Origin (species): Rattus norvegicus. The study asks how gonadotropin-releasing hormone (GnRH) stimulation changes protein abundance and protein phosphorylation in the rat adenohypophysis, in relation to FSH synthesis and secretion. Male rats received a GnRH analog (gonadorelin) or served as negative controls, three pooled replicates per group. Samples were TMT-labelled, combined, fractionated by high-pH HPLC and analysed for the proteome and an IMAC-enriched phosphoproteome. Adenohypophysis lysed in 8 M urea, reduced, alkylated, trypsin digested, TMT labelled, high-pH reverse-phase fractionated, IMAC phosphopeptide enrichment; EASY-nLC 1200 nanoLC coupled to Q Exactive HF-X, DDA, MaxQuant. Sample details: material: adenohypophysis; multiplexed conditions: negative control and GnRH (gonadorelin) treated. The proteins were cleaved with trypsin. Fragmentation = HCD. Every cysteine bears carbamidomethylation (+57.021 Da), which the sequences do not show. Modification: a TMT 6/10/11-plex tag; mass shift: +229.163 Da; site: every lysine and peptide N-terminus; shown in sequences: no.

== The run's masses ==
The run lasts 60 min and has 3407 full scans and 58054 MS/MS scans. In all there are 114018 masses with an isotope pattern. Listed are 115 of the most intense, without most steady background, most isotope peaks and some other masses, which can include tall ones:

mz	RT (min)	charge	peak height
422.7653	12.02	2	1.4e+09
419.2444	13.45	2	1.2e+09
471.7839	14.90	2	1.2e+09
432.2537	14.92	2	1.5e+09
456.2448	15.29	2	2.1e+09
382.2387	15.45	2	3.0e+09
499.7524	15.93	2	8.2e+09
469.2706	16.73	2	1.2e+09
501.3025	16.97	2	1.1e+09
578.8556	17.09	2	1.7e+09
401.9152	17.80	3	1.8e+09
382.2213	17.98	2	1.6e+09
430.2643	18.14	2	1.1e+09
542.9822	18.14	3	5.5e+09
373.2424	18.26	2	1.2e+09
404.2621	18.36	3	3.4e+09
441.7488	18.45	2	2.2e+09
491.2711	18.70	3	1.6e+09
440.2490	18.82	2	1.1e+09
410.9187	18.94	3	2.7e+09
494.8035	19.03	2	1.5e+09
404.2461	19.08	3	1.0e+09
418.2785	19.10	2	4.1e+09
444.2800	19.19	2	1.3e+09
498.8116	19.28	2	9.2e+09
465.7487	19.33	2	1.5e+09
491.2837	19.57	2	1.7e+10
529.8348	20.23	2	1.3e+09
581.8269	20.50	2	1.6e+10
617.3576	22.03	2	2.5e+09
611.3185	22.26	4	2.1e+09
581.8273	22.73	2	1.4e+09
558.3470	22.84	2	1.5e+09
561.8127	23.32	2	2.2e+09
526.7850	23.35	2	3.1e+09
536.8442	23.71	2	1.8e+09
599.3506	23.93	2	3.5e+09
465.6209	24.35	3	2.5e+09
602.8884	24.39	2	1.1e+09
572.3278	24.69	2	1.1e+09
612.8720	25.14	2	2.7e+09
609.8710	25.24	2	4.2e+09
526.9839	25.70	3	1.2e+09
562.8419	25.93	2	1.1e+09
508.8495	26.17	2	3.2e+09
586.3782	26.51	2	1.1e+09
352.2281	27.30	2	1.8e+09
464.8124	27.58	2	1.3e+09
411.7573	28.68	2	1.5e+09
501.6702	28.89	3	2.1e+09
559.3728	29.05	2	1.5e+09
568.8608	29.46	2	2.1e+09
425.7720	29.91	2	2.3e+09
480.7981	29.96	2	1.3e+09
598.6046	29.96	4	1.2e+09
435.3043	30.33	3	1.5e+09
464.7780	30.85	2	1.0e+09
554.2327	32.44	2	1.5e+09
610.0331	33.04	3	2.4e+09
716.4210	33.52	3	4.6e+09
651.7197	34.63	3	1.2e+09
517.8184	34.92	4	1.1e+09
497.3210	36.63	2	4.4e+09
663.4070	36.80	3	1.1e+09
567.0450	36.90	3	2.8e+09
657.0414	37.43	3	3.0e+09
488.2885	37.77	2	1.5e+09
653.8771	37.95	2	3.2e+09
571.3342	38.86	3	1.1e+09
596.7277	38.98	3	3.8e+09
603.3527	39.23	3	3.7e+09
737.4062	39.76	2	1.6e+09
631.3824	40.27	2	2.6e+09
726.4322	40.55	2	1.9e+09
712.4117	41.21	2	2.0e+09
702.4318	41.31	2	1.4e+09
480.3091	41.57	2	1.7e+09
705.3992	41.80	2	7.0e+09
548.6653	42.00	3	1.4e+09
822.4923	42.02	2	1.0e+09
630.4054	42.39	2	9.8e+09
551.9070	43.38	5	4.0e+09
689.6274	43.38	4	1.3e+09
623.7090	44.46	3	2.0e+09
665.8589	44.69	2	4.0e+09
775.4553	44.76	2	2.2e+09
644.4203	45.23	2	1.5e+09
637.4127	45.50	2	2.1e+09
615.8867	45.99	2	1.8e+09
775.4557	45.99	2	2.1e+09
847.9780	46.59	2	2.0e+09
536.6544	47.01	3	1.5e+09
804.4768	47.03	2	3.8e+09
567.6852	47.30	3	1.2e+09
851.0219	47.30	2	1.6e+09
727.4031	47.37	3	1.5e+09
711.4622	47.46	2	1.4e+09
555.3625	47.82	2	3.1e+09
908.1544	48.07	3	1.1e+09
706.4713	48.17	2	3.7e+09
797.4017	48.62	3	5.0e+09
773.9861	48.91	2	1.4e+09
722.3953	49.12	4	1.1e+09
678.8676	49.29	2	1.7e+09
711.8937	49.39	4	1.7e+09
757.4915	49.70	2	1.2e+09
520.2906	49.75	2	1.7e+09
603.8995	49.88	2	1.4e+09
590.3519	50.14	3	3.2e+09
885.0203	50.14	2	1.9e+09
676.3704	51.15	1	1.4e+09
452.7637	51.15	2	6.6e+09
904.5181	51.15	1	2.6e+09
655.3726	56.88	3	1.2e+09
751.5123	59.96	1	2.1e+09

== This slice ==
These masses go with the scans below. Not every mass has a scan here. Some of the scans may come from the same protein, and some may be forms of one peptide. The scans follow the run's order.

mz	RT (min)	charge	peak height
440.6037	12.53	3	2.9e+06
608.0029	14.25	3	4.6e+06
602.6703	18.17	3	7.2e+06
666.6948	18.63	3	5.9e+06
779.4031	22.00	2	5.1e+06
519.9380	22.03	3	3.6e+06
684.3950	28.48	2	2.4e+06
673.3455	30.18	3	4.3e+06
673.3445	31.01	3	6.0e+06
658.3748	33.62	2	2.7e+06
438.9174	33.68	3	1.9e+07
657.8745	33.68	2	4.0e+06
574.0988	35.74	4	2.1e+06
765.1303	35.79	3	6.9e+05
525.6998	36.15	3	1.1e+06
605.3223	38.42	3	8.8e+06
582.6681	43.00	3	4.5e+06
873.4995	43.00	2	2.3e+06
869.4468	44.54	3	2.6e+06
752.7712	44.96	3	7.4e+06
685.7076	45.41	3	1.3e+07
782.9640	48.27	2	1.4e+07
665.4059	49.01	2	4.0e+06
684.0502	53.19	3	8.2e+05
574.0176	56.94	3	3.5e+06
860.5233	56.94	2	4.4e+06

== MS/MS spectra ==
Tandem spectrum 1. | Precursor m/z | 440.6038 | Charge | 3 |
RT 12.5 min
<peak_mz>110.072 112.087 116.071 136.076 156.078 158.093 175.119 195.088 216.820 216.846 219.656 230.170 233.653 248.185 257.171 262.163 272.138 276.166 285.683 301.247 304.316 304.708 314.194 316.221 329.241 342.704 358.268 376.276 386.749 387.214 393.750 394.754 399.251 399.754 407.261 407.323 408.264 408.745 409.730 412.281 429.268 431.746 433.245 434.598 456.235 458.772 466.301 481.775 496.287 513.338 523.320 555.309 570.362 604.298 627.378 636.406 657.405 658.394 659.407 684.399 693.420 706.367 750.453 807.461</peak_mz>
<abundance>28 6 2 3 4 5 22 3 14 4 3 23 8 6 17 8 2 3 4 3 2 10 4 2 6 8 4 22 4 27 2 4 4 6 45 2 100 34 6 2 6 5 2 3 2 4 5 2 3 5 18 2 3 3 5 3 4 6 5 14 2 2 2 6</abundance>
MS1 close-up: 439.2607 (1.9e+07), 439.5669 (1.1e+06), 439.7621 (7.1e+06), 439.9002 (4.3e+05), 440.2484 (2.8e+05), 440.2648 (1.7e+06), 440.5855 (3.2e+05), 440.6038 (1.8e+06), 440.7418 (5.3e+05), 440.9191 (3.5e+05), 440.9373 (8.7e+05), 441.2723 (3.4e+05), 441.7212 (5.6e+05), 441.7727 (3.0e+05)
Explained peaks: [(376.276, "y1 +K"), (513.338, "y2 +H"), (257.171, "y2^2"), (570.362, "y3 +G"), (285.683, "y3^2"), (627.378, "y4 +G"), (314.194, "y4^2"), (684.399, "y5 +G"), (342.704, "y5^2"), (399.251, "y6^2 +I"), (496.287, "y8^2 +HG"), (329.241, "b1 +V"), (466.301, "b2 +H"), (233.653, "b2^2"), (523.320, "b3 +G"), (262.163, "b3^2"), (636.406, "b4 +I"), (693.420, "b5 +G"), (750.453, "b6 +G"), (807.461, "b7 +G"), (358.268, "y1-H2O"), (301.247, "a1"), (434.598, "precursor-H2O^3"), (110.072, "H immonium"), (230.170, "cleaved tag")]
Interpretation: VHGIGGGHK - 99%
Source protein: Large ribosomal subunit protein uL2m (Mrpl2, Q498T4)

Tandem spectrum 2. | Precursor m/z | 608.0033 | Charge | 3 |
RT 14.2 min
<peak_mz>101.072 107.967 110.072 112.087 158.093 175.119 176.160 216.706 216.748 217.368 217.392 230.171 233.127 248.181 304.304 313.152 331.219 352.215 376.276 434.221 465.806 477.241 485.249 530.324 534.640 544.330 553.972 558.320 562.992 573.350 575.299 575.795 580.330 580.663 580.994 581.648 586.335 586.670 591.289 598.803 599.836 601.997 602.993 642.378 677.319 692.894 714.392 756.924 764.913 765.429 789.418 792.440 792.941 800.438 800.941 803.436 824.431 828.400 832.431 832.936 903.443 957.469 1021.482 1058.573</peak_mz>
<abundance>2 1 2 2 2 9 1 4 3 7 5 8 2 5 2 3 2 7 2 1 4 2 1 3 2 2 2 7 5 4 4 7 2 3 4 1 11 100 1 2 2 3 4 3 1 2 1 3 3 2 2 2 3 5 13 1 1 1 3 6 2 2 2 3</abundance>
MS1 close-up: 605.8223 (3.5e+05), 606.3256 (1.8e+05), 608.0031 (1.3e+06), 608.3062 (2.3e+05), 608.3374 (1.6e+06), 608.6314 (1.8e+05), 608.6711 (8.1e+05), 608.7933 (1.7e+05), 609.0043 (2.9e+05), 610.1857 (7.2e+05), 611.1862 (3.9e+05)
Explained peaks: [(175.119, "y1 +R"), (331.219, "b1 +T"), (465.806, "b4^2 +LKE"), (530.324, "b5^2 +E"), (824.431, "b10^2"), (158.093, "y1-NH3"), (485.249, "y4-NH3"), (828.400, "y7-CH4SO"), (586.670, "precursor-CH4SO^3"), (601.997, "precursor-H2O^3"), (101.072, "Q immonium"), (112.087, "R-NH3 immonium"), (230.171, "cleaved tag")]
Interpretation: TLKEENM[Oxidation]QQAR - 90%
Source protein: Taxilin gamma (Txlng, A0A0G2QC39)

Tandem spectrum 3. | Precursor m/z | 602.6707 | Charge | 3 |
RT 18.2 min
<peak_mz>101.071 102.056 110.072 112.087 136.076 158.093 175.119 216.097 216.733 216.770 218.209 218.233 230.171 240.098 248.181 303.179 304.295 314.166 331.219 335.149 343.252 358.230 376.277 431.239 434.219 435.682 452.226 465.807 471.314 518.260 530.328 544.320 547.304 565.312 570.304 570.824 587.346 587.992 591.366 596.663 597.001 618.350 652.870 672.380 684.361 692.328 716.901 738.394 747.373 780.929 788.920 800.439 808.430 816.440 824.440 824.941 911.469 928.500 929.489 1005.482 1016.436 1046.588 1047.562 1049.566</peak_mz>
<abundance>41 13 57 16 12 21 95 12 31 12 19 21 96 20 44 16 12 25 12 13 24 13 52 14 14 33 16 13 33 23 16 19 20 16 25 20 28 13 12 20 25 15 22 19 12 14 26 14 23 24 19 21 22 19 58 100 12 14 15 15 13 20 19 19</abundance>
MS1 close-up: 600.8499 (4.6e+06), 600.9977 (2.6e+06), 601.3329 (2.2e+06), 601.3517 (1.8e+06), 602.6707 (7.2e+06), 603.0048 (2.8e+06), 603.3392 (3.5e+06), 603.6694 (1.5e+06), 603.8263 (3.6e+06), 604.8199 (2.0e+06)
Against scan 2, this peptide measures about 16.00 Da lighter. Shared peaks include scan 2's b1, b4^2, b5^2 and y1. Shifted by that mass, divided by the ion's charge: scan 2's b10^2 to 816.440.
Explained peaks: [(175.119, "y1 +R"), (738.394, "y10^2"), (331.219, "b1 +T"), (465.807, "b4^2 +LKE"), (530.328, "b5^2 +E"), (587.346, "b6^2 +N"), (652.870, "b7^2 +M"), (716.901, "b8^2 +Q"), (780.929, "b9^2 +Q"), (816.440, "b10^2 +A"), (158.093, "y1-NH3"), (596.663, "precursor-H2O^3"), (597.001, "precursor-NH3^3"), (101.071, "Q immonium"), (102.056, "E immonium"), (112.087, "R-NH3 immonium"), (230.171, "cleaved tag")]
Interpretation: TLKEENMQQAR - 99%
Source protein: Taxilin gamma (Txlng, A0A0G2QC39)

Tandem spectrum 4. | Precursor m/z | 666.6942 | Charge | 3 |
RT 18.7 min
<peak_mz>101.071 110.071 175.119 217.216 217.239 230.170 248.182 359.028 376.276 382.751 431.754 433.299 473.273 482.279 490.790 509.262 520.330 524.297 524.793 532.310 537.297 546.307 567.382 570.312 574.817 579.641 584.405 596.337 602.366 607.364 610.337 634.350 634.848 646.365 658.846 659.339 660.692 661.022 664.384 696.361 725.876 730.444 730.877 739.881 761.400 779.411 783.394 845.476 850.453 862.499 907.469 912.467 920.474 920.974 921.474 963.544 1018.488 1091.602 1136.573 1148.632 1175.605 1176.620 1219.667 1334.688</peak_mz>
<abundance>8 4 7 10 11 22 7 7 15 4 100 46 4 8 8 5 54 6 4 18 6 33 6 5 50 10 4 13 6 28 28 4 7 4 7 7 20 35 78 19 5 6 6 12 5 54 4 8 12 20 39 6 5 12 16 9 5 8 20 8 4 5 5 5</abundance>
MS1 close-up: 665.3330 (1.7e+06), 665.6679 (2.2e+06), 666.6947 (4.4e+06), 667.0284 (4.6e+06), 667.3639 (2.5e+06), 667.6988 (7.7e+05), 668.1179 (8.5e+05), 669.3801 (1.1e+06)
Explained peaks: [(376.276, "y1 +K"), (433.299, "y2 +G"), (520.330, "y3 +S"), (607.364, "y4 +S"), (664.384, "y5 +G"), (779.411, "y6 +D"), (850.453, "y7 +A"), (907.469, "y8 +G"), (1136.573, "y10 +TQ"), (584.405, "b3 +RVV"), (862.499, "b5 +YD"), (431.754, "b5^2"), (963.544, "b6 +T"), (482.279, "b6^2"), (1091.602, "b7 +Q"), (546.307, "b7^2"), (1148.632, "b8 +G"), (574.817, "b8^2"), (1219.667, "b9 +A"), (610.337, "b9^2"), (1334.688, "b10 +D"), (696.361, "b11^2 +G"), (739.881, "b12^2 +S"), (783.394, "b13^2 +S"), (761.400, "y6-H2O"), (509.262, "y9-H2O^2"), (567.382, "b3-NH3"), (730.444, "b4-NH3"), (845.476, "b5-NH3"), (473.273, "b6-H2O^2"), (537.297, "b7-H2O^2"), (658.846, "b10-H2O^2"), (659.339, "b10-NH3^2"), (730.877, "b12-H2O^2"), (660.692, "precursor-H2O^3"), (661.022, "precursor-NH3^3"), (101.071, "Q immonium"), (230.170, "cleaved tag")]
Interpretation: RVVYDTQGADGSSGK - 99%
Source protein: Ras-related protein Rab-27B (Rab27b, Q99P74)

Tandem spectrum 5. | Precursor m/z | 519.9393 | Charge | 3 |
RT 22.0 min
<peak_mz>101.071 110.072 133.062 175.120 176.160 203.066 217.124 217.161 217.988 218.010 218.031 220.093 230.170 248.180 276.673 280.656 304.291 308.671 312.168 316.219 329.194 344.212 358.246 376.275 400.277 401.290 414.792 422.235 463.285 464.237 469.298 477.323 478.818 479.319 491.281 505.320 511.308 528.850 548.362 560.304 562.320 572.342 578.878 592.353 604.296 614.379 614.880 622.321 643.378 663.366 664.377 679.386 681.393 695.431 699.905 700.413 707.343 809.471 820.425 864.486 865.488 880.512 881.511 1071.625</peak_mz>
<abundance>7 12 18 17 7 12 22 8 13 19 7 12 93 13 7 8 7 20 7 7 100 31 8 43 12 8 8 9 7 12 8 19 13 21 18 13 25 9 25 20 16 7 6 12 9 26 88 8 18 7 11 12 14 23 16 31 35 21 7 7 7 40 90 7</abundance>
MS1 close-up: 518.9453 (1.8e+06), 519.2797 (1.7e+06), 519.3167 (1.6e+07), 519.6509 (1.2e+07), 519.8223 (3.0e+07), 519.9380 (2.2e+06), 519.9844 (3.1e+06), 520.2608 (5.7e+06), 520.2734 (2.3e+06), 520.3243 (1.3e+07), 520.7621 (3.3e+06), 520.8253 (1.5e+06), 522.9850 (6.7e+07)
Explained peaks: [(376.275, "y1 +K"), (505.320, "y2 +E"), (592.353, "y3 +S"), (679.386, "y4 +S"), (464.237, "b2 +SM[Oxidation]"), (622.321, "a3"), (101.071, "Q immonium"), (230.170, "cleaved tag")]
Interpretation: SM[Oxidation]WTQSSEK - 90%
Source protein: MICOS complex subunit (Apool, A6IV95)

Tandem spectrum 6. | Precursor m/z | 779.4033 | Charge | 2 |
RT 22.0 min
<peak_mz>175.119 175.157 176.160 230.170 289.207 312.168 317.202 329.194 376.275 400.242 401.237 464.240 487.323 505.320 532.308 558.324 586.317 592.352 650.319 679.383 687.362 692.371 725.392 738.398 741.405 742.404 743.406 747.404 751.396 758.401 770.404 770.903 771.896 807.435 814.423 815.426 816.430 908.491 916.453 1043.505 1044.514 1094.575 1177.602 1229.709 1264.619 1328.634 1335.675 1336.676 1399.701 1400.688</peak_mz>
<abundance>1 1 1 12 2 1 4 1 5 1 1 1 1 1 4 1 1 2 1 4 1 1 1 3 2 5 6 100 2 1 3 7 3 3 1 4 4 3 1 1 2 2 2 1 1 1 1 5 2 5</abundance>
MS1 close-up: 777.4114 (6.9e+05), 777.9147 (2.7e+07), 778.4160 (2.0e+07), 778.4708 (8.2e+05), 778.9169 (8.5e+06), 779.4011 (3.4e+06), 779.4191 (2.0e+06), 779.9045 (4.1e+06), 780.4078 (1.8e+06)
Same neutral mass as scan 5, in a different charge state and at about the same time. The peaks in common include that scan's b2, y1, y2, y3 and y4.
Explained peaks: [(376.275, "y1 +K"), (505.320, "y2 +E"), (592.352, "y3 +S"), (679.383, "y4 +S"), (807.435, "y5 +Q"), (908.491, "y6 +T"), (1094.575, "y7 +W"), (317.202, "b1 +S"), (464.240, "b2 +M[Oxidation]"), (650.319, "b3 +W"), (1177.602, "y8-CH4SO"), (400.242, "b2-CH4SO"), (586.317, "b3-CH4SO"), (815.426, "b5-CH4SO"), (289.207, "a1"), (747.404, "precursor-CH4SO^2"), (770.404, "precursor-H2O^2"), (230.170, "cleaved tag")]
Interpretation: SM[Oxidation]WTQSSEK - 99%
Source protein: MICOS complex subunit (Apool, A6IV95)

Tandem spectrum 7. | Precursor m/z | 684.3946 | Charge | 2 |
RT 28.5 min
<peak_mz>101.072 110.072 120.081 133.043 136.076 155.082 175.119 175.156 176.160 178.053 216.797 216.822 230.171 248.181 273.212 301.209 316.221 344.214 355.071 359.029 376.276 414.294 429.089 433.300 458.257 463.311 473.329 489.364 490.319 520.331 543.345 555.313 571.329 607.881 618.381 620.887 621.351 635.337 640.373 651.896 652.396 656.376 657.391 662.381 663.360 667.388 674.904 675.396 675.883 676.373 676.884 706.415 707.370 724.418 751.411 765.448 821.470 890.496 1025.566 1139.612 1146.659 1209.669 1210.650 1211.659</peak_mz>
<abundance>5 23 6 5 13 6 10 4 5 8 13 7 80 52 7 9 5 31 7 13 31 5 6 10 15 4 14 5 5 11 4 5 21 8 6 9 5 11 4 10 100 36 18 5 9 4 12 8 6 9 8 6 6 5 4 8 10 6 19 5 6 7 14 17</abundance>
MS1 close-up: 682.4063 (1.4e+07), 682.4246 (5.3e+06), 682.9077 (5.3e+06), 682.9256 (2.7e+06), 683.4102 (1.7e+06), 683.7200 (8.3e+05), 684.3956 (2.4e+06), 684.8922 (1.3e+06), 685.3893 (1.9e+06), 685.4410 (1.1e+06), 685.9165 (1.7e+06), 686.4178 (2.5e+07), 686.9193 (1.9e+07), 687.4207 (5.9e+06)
Explained peaks: [(376.276, "y1 +K"), (706.415, "y4 +AVC"), (301.209, "b1 +A"), (414.294, "b2 +L"), (662.381, "b4 +M[Oxidation]T"), (890.496, "y6-CH4SO"), (273.212, "a1"), (652.396, "precursor-CH4SO^2"), (675.396, "precursor-H2O^2"), (675.883, "precursor-NH3^2"), (133.043, "C(cam) immonium"), (230.171, "cleaved tag")]
Interpretation: ALM[Oxidation]TAVCK - 40%; something unlisted - 60%
Source protein: Eukaryotic translation initiation factor 4 gamma, 3 (Eif4g3, A0A8I6A378), if the peptide is right

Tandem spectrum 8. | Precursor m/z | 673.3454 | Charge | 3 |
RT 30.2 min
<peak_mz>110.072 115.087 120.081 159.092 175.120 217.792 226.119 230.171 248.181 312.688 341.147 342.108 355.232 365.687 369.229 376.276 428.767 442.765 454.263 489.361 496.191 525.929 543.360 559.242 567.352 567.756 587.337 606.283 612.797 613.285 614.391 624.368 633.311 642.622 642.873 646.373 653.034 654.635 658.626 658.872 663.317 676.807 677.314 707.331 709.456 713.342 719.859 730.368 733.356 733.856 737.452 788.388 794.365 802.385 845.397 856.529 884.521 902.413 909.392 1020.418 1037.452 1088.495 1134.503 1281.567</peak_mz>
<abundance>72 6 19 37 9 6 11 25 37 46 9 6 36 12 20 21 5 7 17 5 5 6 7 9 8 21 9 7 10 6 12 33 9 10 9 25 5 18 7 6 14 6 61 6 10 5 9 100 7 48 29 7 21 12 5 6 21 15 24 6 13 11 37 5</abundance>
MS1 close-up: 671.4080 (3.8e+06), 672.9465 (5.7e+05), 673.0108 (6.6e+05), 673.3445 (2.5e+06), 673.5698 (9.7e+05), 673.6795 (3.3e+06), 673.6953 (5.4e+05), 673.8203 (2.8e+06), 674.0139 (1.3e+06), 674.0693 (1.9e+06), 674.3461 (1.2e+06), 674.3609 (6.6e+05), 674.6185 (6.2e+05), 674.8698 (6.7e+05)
Explained peaks: [(175.120, "y1 +R"), (606.283, "y5"), (707.331, "y6 +T"), (794.365, "y7 +S"), (909.392, "y8 +N[Deamidated]"), (1037.452, "y9 +Q"), (1134.503, "y10 +P"), (567.756, "y10^2"), (1281.567, "y11 +F"), (454.263, "b2 +SH"), (624.368, "b4 +LG"), (312.688, "b4^2"), (737.452, "b5 +I"), (369.229, "b5^2"), (884.521, "b6 +F"), (442.765, "b6^2"), (1020.418, "y9-NH3"), (559.242, "y10-NH3^2"), (709.456, "a5"), (856.529, "a6"), (341.147, "int PQN[Deamidated]"), (110.072, "H immonium"), (120.081, "F immonium"), (230.171, "cleaved tag")]
Interpretation: SHLGIFPQN[Deamidated]STSETNR - 99%
Source protein: Peptidyl-tRNA hydrolase 2, mitochondrial (Ptrh2, F6S1A7)

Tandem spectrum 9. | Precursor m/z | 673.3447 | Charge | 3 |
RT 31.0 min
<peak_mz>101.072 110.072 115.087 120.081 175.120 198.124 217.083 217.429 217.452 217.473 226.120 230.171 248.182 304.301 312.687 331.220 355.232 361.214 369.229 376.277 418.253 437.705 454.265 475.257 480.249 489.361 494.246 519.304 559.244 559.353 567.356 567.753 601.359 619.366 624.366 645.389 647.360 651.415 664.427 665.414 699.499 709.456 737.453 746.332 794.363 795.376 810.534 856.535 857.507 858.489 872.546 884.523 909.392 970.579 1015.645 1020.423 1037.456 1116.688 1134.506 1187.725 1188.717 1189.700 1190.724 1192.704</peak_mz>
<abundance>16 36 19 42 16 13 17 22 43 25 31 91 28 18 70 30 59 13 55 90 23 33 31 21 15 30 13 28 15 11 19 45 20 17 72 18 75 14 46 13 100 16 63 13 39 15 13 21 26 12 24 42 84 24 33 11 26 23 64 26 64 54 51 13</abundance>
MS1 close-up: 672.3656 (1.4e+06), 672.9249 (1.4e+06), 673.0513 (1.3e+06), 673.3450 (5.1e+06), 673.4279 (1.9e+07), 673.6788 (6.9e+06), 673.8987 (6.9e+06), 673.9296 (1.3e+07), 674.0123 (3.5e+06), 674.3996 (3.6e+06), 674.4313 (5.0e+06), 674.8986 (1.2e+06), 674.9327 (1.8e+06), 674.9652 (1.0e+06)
Same precursor as scan 8. Recurring here: that scan's b5^2, b6, y1, y7, y8, y9, y10 and y10^2.
Explained peaks: [(175.120, "y1 +R"), (794.363, "y7"), (909.392, "y8 +N[Deamidated]"), (1037.456, "y9 +Q"), (1134.506, "y10 +P"), (567.753, "y10^2"), (454.265, "b2 +SH"), (567.356, "b3 +L"), (624.366, "b4 +G"), (312.687, "b4^2"), (737.453, "b5 +I"), (369.229, "b5^2"), (884.523, "b6 +F"), (1020.423, "y9-NH3"), (559.244, "y10-NH3^2"), (709.456, "a5"), (101.072, "Q immonium"), (110.072, "H immonium"), (120.081, "F immonium"), (230.171, "cleaved tag")]
Interpretation: SHLGIFPQN[Deamidated]STSETNR - 95%
Source protein: Peptidyl-tRNA hydrolase 2, mitochondrial (Ptrh2, F6S1A7)

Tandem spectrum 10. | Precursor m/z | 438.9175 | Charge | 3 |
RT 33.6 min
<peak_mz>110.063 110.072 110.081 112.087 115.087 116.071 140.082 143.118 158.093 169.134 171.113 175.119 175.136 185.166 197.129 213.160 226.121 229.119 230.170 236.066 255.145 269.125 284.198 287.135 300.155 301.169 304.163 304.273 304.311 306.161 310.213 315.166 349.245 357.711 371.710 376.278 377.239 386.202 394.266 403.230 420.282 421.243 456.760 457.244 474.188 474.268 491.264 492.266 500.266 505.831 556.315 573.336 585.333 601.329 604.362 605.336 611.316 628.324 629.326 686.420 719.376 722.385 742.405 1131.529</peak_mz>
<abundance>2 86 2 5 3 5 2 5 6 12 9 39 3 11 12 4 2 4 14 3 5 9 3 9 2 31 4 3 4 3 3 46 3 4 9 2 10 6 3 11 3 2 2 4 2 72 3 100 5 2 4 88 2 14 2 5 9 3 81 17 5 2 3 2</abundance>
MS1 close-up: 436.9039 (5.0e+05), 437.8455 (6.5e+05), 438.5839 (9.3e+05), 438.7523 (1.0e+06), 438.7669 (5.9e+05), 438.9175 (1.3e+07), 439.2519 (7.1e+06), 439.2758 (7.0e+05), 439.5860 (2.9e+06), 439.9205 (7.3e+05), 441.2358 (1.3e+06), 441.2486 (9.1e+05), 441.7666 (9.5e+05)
Explained peaks: [(175.119, "y1 +R"), (304.163, "y2 +E"), (403.230, "y3 +V"), (474.268, "y4 +A"), (573.336, "y5 +V"), (686.420, "y6 +L"), (377.239, "b1 +F"), (492.266, "b2 +D"), (629.326, "b3 +H"), (315.166, "b3^2"), (742.405, "b4 +L"), (371.710, "b4^2"), (421.243, "b5^2 +V"), (456.760, "b6^2 +A"), (158.093, "y1-NH3"), (287.135, "y2-NH3"), (386.202, "y3-NH3"), (457.244, "y4-NH3"), (556.315, "y5-NH3"), (611.316, "b3-H2O"), (306.161, "b3-H2O^2"), (349.245, "a1"), (601.329, "a3"), (143.118, "int VA-CO"), (171.113, "int VA"), (185.166, "int LV-CO"), (213.160, "int LV"), (229.119, "int VE"), (284.198, "int LVA"), (300.155, "int AVE"), (110.072, "H immonium"), (112.087, "R-NH3 immonium"), (230.170, "cleaved tag")]
Interpretation: FDHLVAVER - 99%
Source protein: D-glutamate cyclase, mitochondrial (Dglucy, D4A9W3)

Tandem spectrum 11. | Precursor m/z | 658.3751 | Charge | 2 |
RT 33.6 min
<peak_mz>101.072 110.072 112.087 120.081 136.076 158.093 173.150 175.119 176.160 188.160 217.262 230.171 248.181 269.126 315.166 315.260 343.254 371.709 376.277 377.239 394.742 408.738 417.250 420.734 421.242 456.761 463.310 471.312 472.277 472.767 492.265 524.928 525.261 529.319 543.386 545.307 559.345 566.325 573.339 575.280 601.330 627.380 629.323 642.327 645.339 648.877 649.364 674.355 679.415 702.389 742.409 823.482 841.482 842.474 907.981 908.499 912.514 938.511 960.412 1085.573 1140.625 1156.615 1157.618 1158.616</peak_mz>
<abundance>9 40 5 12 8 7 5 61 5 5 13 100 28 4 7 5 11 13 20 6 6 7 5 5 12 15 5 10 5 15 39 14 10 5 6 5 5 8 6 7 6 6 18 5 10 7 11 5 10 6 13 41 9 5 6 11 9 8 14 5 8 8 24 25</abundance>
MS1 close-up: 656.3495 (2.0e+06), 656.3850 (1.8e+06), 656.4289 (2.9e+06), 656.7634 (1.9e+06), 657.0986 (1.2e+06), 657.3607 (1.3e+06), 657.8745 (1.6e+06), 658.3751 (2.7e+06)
Explained peaks: [(175.119, "y1 +R"), (573.339, "y5"), (823.482, "y7 +HL"), (938.511, "y8 +D"), (377.239, "b1 +F"), (492.265, "b2 +D"), (629.323, "b3 +H"), (742.409, "b4 +L"), (371.709, "b4^2"), (841.482, "b5 +V"), (421.242, "b5^2"), (912.514, "b6 +A"), (456.761, "b6^2"), (1140.625, "b8 +VE"), (158.093, "y1-NH3"), (601.330, "a3"), (649.364, "precursor-NH3^2"), (110.072, "H immonium"), (112.087, "R-NH3 immonium"), (120.081, "F immonium"), (230.171, "cleaved tag")]
Interpretation: FDHLVAVER picked at isotope +1 - 99%
Source protein: D-glutamate cyclase, mitochondrial (Dglucy, D4A9W3)

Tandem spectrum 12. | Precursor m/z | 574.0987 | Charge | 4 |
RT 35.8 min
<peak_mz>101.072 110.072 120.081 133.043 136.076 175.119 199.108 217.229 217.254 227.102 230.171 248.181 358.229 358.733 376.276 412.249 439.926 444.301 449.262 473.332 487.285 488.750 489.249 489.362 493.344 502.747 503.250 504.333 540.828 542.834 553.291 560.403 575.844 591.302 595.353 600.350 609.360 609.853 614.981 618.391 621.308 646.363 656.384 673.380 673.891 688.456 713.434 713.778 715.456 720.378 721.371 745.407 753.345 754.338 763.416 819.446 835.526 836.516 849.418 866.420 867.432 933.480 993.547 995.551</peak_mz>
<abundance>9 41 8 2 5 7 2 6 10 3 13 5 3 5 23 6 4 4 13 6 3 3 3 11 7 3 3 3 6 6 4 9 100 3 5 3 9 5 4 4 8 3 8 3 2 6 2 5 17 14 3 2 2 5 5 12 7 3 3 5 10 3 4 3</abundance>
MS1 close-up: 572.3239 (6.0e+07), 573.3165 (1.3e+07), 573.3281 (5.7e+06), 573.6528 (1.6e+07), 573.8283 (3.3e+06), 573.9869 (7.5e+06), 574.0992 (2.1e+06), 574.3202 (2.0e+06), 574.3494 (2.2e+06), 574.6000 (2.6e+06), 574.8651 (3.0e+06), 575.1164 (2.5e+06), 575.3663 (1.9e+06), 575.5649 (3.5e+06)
Explained peaks: [(376.276, "y1 +K"), (489.362, "y2 +I"), (560.403, "y3 +A"), (688.456, "y4 +Q"), (835.526, "y5 +F"), (540.828, "b6^2"), (609.360, "b7^2 +H"), (673.380, "b8^2 +Q"), (449.262, "b8^3"), (600.350, "b7-H2O^2"), (101.072, "Q immonium"), (110.072, "H immonium"), (120.081, "F immonium"), (136.076, "Y immonium"), (230.171, "cleaved tag")]
Interpretation: KAYATSHQIFQAIK - 99%
Source protein: MICOS complex subunit (Apool, A6IV95)

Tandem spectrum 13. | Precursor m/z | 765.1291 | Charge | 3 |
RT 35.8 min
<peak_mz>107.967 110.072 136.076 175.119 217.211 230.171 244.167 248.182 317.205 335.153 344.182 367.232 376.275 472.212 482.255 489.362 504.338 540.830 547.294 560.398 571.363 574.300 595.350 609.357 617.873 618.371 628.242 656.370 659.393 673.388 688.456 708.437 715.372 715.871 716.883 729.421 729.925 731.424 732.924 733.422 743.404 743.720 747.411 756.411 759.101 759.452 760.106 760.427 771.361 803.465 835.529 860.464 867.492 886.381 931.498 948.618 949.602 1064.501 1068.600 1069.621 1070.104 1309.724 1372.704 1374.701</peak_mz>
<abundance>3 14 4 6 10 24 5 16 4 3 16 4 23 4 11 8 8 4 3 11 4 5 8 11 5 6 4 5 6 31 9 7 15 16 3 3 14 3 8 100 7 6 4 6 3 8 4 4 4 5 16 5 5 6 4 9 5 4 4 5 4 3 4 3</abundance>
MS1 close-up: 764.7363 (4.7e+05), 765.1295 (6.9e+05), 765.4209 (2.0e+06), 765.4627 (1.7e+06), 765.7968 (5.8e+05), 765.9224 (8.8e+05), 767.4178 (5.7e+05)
Same neutral mass as scan 12, at another charge and at about the same time. The peaks in common include that scan's b6^2, b7^2, b8^2, y1, y2, y3, y4 and y5.
Explained peaks: [(376.275, "y1 +K"), (489.362, "y2 +I"), (560.398, "y3 +A"), (688.456, "y4 +Q"), (835.529, "y5 +F"), (948.618, "y6 +I"), (540.830, "b6^2"), (609.357, "b7^2 +H"), (673.388, "b8^2 +Q"), (729.925, "b9^2 +I"), (803.465, "b10^2 +F"), (867.492, "b11^2 +Q"), (759.452, "precursor-NH3^3"), (110.072, "H immonium"), (136.076, "Y immonium"), (230.171, "cleaved tag")]
Interpretation: KAYATSHQIFQAIK - 99%
Source protein: MICOS complex subunit (Apool, A6IV95)

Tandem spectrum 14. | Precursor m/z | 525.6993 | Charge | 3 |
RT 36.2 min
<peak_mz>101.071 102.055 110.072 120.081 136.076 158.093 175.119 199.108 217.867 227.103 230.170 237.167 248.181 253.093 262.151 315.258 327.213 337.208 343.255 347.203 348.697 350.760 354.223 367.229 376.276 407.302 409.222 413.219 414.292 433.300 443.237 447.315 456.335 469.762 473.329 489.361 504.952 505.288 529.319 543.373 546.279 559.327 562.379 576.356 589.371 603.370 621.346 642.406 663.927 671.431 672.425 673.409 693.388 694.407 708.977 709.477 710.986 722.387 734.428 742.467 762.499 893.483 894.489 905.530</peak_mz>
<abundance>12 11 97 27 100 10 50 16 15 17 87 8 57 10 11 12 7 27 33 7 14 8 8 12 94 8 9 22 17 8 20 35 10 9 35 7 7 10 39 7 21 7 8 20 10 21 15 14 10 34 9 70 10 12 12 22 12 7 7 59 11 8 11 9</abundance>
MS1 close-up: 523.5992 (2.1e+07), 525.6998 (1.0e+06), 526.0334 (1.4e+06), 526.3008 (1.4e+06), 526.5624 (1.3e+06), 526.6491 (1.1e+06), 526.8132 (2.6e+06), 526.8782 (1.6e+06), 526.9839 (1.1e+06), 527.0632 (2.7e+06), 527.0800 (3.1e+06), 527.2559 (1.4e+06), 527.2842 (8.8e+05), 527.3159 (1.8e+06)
Explained peaks: none
Interpretation: no confident match

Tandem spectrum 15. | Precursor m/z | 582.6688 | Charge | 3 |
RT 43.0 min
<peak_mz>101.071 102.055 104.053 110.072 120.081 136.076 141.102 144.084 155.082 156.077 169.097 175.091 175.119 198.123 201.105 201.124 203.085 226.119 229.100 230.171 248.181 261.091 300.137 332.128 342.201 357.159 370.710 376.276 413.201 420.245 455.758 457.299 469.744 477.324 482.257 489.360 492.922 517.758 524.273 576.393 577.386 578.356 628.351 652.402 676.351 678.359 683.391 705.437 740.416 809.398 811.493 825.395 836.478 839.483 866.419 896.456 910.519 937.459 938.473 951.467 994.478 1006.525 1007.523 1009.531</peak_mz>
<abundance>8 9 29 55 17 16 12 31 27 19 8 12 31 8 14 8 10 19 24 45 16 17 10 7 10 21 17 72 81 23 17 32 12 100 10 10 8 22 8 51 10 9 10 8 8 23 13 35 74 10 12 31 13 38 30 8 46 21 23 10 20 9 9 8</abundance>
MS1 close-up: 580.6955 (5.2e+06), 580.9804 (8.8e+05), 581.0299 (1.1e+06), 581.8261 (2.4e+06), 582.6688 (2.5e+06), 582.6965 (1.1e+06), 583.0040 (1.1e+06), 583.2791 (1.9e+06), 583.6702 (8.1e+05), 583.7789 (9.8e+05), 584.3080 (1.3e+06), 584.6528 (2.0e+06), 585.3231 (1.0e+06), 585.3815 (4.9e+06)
Explained peaks: [(376.276, "y1 +K"), (477.324, "y2 +T"), (576.393, "y3 +V"), (705.437, "y4 +E"), (836.478, "y5 +M"), (457.299, "b2 +NL"), (683.391, "b4 +PE"), (740.416, "b5 +G"), (839.483, "b6 +V"), (910.519, "b7 +A"), (811.493, "a6"), (332.128, "int AME"), (102.055, "E immonium"), (104.053, "M immonium"), (230.171, "cleaved tag")]
Interpretation: NLPEGVAMEVTK - 99%
Source protein: Small ribosomal subunit protein uS10m (Mrps10, Q7TQ82)

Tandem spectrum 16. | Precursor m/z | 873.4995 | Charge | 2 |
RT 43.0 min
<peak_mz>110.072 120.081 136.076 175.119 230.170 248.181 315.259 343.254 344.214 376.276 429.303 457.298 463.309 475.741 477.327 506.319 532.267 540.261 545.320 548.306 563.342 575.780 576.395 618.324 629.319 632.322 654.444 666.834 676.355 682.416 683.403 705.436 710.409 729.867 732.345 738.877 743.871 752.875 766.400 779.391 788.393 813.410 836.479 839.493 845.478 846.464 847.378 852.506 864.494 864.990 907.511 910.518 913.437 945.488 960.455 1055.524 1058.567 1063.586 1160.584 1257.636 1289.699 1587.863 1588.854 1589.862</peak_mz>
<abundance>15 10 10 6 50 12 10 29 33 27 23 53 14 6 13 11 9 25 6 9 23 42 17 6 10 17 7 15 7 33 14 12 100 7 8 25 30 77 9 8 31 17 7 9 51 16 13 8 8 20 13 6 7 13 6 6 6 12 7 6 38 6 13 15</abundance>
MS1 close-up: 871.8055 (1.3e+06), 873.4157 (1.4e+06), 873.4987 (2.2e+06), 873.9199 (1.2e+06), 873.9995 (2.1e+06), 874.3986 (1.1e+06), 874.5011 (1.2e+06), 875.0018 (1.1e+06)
The same neutral mass as scan 15, in a different charge state and at about the same time. The peaks in common include scan 15's b4, b6, b7, y1, y2, y3, y4 and y5.
Explained peaks: [(376.276, "y1 +K"), (477.327, "y2 +T"), (576.395, "y3 +V"), (705.436, "y4 +E"), (836.479, "y5 +M"), (907.511, "y6 +A"), (1063.586, "y8 +GV"), (1289.699, "y10 +PE"), (344.214, "b1 +N"), (457.298, "b2 +L"), (683.403, "b4 +PE"), (839.493, "b6 +GV"), (910.518, "b7 +A"), (429.303, "a2"), (864.494, "precursor-H2O^2"), (864.990, "precursor-NH3^2"), (230.170, "cleaved tag")]
Interpretation: NLPEGVAMEVTK - 99%
Source protein: Small ribosomal subunit protein uS10m (Mrps10, Q7TQ82)

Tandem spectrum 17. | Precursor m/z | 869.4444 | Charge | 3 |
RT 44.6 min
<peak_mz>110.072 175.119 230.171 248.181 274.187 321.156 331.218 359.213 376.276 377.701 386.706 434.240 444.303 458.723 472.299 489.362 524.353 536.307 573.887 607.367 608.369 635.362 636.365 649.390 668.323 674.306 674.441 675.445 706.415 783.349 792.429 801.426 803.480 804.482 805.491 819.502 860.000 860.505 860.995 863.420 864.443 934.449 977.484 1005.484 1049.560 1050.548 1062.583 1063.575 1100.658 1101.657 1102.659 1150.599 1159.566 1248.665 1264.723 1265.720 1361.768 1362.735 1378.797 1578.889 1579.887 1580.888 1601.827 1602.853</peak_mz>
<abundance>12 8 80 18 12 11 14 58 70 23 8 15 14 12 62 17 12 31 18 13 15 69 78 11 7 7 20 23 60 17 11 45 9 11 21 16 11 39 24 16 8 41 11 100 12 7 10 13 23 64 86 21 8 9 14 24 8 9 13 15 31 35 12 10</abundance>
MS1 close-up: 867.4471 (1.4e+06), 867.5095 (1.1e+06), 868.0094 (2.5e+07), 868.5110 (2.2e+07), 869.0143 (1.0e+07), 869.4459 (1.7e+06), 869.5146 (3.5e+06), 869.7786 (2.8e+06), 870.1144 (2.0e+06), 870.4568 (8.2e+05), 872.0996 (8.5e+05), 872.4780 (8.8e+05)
Explained peaks: [(376.276, "y1 +K"), (536.307, "y2 +C"), (649.390, "y3 +L"), (706.415, "y4 +G"), (819.502, "y5 +I"), (1049.560, "y7 +DD"), (1150.599, "y8 +T"), (1601.827, "y13"), (801.426, "y13^2"), (863.420, "b6"), (934.449, "b7 +A"), (1005.484, "b8 +A"), (1159.566, "b10 +PG"), (792.429, "y13-H2O^2"), (230.171, "cleaved tag")]
Interpretation: SPTSCTAAPGPSLTDDIGLCK - 99%
Source protein: Eukaryotic translation initiation factor 4 gamma, 3 (Eif4g3, A0A8I6A378)
Probable co-eluting peptide: ELYPSLEGQLK (2+), giving b2 472.299, y2 489.362, b3 635.362, y4 674.441, y5 803.480, y8 1100.658

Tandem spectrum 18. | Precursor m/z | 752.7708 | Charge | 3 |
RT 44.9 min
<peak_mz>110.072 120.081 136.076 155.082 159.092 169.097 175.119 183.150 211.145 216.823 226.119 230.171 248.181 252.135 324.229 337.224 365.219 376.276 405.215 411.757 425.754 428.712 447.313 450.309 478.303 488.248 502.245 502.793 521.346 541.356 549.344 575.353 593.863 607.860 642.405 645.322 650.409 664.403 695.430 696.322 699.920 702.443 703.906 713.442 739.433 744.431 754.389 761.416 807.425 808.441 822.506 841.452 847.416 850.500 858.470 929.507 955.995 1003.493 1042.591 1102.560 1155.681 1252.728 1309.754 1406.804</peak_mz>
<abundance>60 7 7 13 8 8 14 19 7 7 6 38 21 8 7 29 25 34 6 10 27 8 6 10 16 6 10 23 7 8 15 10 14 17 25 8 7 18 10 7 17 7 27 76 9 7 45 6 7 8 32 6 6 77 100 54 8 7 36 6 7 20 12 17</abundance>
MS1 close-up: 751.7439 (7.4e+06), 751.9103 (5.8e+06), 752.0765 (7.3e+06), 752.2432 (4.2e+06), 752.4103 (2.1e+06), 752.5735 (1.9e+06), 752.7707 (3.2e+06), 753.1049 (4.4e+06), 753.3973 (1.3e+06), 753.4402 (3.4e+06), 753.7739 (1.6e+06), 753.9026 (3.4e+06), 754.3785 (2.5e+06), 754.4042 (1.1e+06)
Explained peaks: [(175.119, "y1 +R"), (575.353, "y5"), (761.416, "y7 +GE"), (858.470, "y8 +P"), (929.507, "y9 +A"), (1042.591, "y10 +L"), (1155.681, "y11 +I"), (1252.728, "y12 +P"), (1309.754, "y13 +G"), (1406.804, "y14 +P"), (703.906, "y14^2"), (541.356, "b3 +PTL"), (642.405, "b4 +T"), (713.442, "b5 +A"), (850.500, "b6 +H"), (425.754, "b6^2"), (502.793, "b8^2 +PG"), (607.860, "b10^2 +PI"), (664.403, "b11^2 +L"), (699.920, "b12^2 +A"), (841.452, "y8-NH3"), (695.430, "b5-H2O"), (822.506, "a6"), (155.082, "int PG"), (169.097, "int AP"), (183.150, "int PI-CO"), (211.145, "int PI"), (226.119, "int APG"), (252.135, "int PGP"), (324.229, "int PIL"), (365.219, "int PGPI"), (478.303, "int PGPIL"), (549.344, "int PGPILA"), (110.072, "H immonium"), (230.171, "cleaved tag")]
Interpretation: PTLTAHPGPILAPGESLSLR - 99%
Source protein: Immunoglobulin superfamily member 1 (Igsf1, Q925N6)

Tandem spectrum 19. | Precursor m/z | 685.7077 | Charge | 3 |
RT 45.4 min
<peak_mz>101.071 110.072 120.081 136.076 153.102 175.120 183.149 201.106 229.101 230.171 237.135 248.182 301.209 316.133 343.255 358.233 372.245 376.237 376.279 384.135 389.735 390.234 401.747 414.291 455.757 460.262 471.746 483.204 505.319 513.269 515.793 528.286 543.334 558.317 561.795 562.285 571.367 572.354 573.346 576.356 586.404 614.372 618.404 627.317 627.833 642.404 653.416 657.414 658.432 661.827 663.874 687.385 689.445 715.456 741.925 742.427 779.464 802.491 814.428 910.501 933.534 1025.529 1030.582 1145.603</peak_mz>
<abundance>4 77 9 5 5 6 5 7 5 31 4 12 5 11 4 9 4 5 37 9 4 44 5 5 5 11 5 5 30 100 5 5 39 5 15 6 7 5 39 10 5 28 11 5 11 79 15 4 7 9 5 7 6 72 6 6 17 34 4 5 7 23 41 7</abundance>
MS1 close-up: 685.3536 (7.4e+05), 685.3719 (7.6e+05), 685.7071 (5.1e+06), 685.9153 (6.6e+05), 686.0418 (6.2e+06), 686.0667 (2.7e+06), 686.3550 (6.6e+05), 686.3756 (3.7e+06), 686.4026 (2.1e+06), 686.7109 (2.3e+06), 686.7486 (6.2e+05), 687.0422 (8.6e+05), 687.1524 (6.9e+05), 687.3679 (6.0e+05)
Explained peaks: [(376.279, "y1 +K"), (505.319, "y2 +E"), (618.404, "y3 +L"), (715.456, "y4 +P"), (358.233, "y4^2"), (802.491, "y5 +S"), (401.747, "y5^2"), (933.534, "y6 +M"), (1030.582, "y7 +P"), (515.793, "y7^2"), (1145.603, "y8 +D"), (301.209, "b1 +A"), (414.291, "b2 +L"), (543.334, "b3 +E"), (642.404, "b4 +V"), (779.464, "b5 +H"), (390.234, "b5^2"), (910.501, "b6 +M"), (455.757, "b6^2"), (1025.529, "b7 +D"), (513.269, "b7^2"), (561.795, "b8^2 +P"), (627.317, "b9^2 +M"), (661.827, "b10-H2O^2"), (201.106, "int PM-CO"), (229.101, "int PM"), (237.135, "int VH"), (316.133, "int PMS"), (384.135, "int HMD"), (483.204, "int VHMD"), (110.072, "H immonium"), (230.171, "cleaved tag")]
Interpretation: ALEVHMDPMSPLEK - 99%
Source protein: Transmembrane protein 59-like (Tmem59l, Q5HZE8)

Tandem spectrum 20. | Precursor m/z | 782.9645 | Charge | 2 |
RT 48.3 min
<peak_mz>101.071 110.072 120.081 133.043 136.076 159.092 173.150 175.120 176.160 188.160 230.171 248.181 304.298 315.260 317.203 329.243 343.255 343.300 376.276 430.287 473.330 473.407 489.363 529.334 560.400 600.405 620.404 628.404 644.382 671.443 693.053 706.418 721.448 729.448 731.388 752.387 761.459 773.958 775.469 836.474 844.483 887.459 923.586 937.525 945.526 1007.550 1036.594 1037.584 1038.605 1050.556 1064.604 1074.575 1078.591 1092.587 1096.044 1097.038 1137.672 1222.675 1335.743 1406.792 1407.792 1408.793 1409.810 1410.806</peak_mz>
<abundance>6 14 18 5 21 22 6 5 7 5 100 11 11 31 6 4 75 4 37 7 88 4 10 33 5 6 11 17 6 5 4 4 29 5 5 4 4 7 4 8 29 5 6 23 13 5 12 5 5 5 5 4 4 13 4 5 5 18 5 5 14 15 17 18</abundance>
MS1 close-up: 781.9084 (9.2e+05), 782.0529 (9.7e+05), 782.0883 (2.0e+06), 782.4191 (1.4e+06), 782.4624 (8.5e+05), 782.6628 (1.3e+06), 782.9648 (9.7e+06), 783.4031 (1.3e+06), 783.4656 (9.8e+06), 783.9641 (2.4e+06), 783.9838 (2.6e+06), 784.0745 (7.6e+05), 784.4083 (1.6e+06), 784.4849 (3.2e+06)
Explained peaks: [(376.276, "y1 +K"), (473.330, "y2 +P"), (620.404, "y3 +F"), (721.448, "y4 +T"), (836.474, "y5 +D"), (937.525, "y6 +T"), (1036.594, "y7 +V"), (1222.675, "y8 +W"), (343.255, "b1 +I"), (529.334, "b2 +W"), (628.404, "b3 +V"), (729.448, "b4 +T"), (844.483, "b5 +D"), (945.526, "b6 +T"), (1092.587, "b7 +F"), (1074.575, "b7-H2O"), (315.260, "a1"), (600.405, "a3"), (1064.604, "a7"), (773.958, "precursor-H2O^2"), (120.081, "F immonium"), (159.092, "W immonium"), (230.171, "cleaved tag")]
Interpretation: IWVTDTFPK - 99%
Source protein: Immunoglobulin superfamily member 1 (Igsf1, Q925N6)

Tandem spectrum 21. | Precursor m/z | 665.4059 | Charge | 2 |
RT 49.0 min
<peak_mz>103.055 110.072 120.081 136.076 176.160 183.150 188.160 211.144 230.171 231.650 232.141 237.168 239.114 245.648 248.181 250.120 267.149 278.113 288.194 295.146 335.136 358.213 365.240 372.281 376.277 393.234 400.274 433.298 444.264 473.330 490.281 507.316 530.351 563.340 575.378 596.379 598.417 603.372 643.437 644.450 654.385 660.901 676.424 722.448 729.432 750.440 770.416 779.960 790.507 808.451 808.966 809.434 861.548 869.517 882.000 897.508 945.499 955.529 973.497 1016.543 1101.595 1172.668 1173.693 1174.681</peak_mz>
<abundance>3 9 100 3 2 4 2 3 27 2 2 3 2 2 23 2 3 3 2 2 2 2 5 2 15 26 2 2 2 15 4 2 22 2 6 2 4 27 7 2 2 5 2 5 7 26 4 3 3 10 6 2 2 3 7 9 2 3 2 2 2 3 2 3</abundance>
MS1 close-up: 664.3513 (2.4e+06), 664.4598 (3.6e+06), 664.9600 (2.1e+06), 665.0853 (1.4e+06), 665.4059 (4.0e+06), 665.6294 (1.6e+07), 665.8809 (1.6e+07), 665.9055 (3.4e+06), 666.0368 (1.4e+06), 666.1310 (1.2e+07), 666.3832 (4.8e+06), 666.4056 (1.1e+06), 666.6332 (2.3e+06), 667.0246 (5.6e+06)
Explained peaks: [(376.277, "y1 +K"), (507.316, "y2 +M"), (654.385, "y3 +F"), (400.274, "b2 +GI"), (563.340, "b3 +Y"), (676.424, "b4 +L"), (750.440, "y4-NH3"), (372.281, "a2"), (120.081, "F immonium"), (136.076, "Y immonium"), (230.171, "cleaved tag")]
Interpretation: GIYLFMK - 95%
Source protein: MICOS complex subunit (Apool, A6IV95)

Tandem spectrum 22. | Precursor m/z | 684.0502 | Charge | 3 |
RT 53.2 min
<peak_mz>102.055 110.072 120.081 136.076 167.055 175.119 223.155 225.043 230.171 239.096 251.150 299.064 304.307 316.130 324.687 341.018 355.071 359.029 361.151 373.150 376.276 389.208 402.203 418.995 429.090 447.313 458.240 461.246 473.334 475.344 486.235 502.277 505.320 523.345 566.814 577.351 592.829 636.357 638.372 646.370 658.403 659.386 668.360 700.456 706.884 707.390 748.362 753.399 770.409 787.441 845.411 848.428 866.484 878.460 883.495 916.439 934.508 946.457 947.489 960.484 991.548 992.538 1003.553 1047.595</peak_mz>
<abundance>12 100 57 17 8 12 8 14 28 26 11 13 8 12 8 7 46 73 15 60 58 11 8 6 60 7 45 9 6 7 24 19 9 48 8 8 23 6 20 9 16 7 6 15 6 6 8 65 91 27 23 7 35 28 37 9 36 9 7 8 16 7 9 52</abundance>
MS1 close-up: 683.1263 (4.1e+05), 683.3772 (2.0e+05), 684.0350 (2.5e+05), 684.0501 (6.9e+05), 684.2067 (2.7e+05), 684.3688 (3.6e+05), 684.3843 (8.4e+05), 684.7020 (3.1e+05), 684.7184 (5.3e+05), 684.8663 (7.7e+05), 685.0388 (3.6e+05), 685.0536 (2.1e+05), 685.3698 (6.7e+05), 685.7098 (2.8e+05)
Explained peaks: [(376.276, "y1 +K"), (523.345, "y2 +F"), (638.372, "y3 +D"), (753.399, "y4 +N[Deamidated]"), (866.484, "y5 +I"), (502.277, "y6^2 +H"), (658.403, "b4"), (787.441, "b5 +E"), (934.508, "b6 +F"), (1047.595, "b7 +L"), (592.829, "b8^2 +H"), (706.884, "b10^2 +IN[Deamidated]"), (102.055, "E immonium"), (110.072, "H immonium"), (120.081, "F immonium"), (230.171, "cleaved tag"), (707.390, "b10^2 isotope")]
Interpretation: SIIDEFLHIN[Deamidated]DFK - 99%
Source protein: Eukaryotic translation initiation factor 4 gamma, 3 (Eif4g3, A0A8I6A378)

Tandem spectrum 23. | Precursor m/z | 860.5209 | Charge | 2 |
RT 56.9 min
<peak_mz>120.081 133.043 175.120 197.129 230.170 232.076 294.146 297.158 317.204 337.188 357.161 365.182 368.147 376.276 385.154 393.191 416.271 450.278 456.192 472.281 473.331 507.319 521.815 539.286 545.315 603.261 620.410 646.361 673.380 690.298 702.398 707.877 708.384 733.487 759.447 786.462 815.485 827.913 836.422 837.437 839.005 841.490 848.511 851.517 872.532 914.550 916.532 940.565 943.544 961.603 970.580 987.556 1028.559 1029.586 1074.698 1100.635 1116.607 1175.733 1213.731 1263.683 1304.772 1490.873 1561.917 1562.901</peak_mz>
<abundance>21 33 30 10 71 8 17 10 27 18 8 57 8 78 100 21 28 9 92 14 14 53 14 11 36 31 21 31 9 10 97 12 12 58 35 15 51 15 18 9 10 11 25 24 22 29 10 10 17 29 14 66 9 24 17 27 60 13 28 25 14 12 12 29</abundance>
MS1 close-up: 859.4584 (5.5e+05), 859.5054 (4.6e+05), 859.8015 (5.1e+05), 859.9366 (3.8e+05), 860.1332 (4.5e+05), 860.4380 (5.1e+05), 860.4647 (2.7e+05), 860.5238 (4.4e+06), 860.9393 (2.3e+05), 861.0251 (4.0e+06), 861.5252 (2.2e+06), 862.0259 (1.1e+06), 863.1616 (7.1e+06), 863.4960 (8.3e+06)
Explained peaks: [(376.276, "y1 +K"), (507.319, "y2 +M"), (620.410, "y3 +I"), (733.487, "y4 +L"), (848.511, "y5 +D"), (961.603, "y6 +L"), (1175.733, "y8 +TL"), (1304.772, "y9 +E"), (317.204, "b1 +S"), (416.271, "b2 +V"), (545.315, "b3 +E"), (646.361, "b4 +T"), (759.447, "b5 +L"), (872.532, "b6 +L"), (987.556, "b7 +D"), (1100.635, "b8 +L"), (1213.731, "b9 +I"), (851.517, "precursor-H2O^2"), (230.170, "cleaved tag")]
Interpretation: SVETLLDLIMK - 99%
Source protein: Ras-related protein Rab-27B (Rab27b, Q99P74)

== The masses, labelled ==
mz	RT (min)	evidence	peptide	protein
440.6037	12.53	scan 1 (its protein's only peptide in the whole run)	VHGIGGGHK	Mrpl2 (rests on one peptide)
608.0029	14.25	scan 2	TLKEENM[Oxidation]QQAR	Txlng
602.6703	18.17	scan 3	TLKEENMQQAR	Txlng
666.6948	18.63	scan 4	RVVYDTQGADGSSGK	Rab27b
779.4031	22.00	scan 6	SM[Oxidation]WTQSSEK	Apool
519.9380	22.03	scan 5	SM[Oxidation]WTQSSEK	Apool
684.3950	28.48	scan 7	ALM[Oxidation]TAVCK (only a guess)	Eif4g3, if the peptide is right
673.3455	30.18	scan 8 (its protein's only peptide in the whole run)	SHLGIFPQN[Deamidated]STSETNR	Ptrh2 (rests on one peptide)
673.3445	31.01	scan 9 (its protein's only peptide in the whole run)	SHLGIFPQN[Deamidated]STSETNR	Ptrh2 (rests on one peptide)
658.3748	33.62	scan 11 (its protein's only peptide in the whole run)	FDHLVAVER picked at isotope +1	Dglucy (rests on one peptide)
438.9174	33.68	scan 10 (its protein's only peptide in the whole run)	FDHLVAVER	Dglucy (rests on one peptide)
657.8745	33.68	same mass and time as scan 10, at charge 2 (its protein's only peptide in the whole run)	FDHLVAVER	Dglucy (rests on one peptide)
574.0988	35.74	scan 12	KAYATSHQIFQAIK	Apool
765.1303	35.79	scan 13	KAYATSHQIFQAIK	Apool
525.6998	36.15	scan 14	not assigned	-
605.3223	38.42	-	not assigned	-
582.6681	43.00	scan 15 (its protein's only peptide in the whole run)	NLPEGVAMEVTK	Mrps10 (rests on one peptide)
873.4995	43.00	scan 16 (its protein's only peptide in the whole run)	NLPEGVAMEVTK	Mrps10 (rests on one peptide)
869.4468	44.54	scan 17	SPTSCTAAPGPSLTDDIGLCK	Eif4g3
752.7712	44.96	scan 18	PTLTAHPGPILAPGESLSLR	Igsf1
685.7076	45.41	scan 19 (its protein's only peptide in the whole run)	ALEVHMDPMSPLEK	Tmem59l (rests on one peptide)
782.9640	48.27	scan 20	IWVTDTFPK	Igsf1
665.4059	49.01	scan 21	GIYLFMK	Apool
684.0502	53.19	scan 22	SIIDEFLHIN[Deamidated]DFK	Eif4g3
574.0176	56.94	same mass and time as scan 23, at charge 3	SVETLLDLIMK	Rab27b
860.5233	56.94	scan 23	SVETLLDLIMK	Rab27b

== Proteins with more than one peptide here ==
- Scans 4 and 23: 2 peptides of Ras-related protein Rab-27B (Rab27b, Q99P74). These scans cover residues 50-64 and 173-183 of its 218 residues.
- Scans 5, 6, 12, 13 and 21: 3 peptides of MICOS complex subunit (Apool, A6IV95). These scans cover residues 81-87 and 167-189 of its 265 residues.
- Scans 17 and 22: 2 peptides of Eukaryotic translation initiation factor 4 gamma, 3 (Eif4g3, A0A8I6A378). These scans cover residues 504-524 and 1412-1424 of its 1769 residues. Scan 7 may belong here too.
- Scans 18 and 20: 2 peptides of Immunoglobulin superfamily member 1 (Igsf1, Q925N6). These scans cover residues 219-238 and 305-313 of its 1320 residues.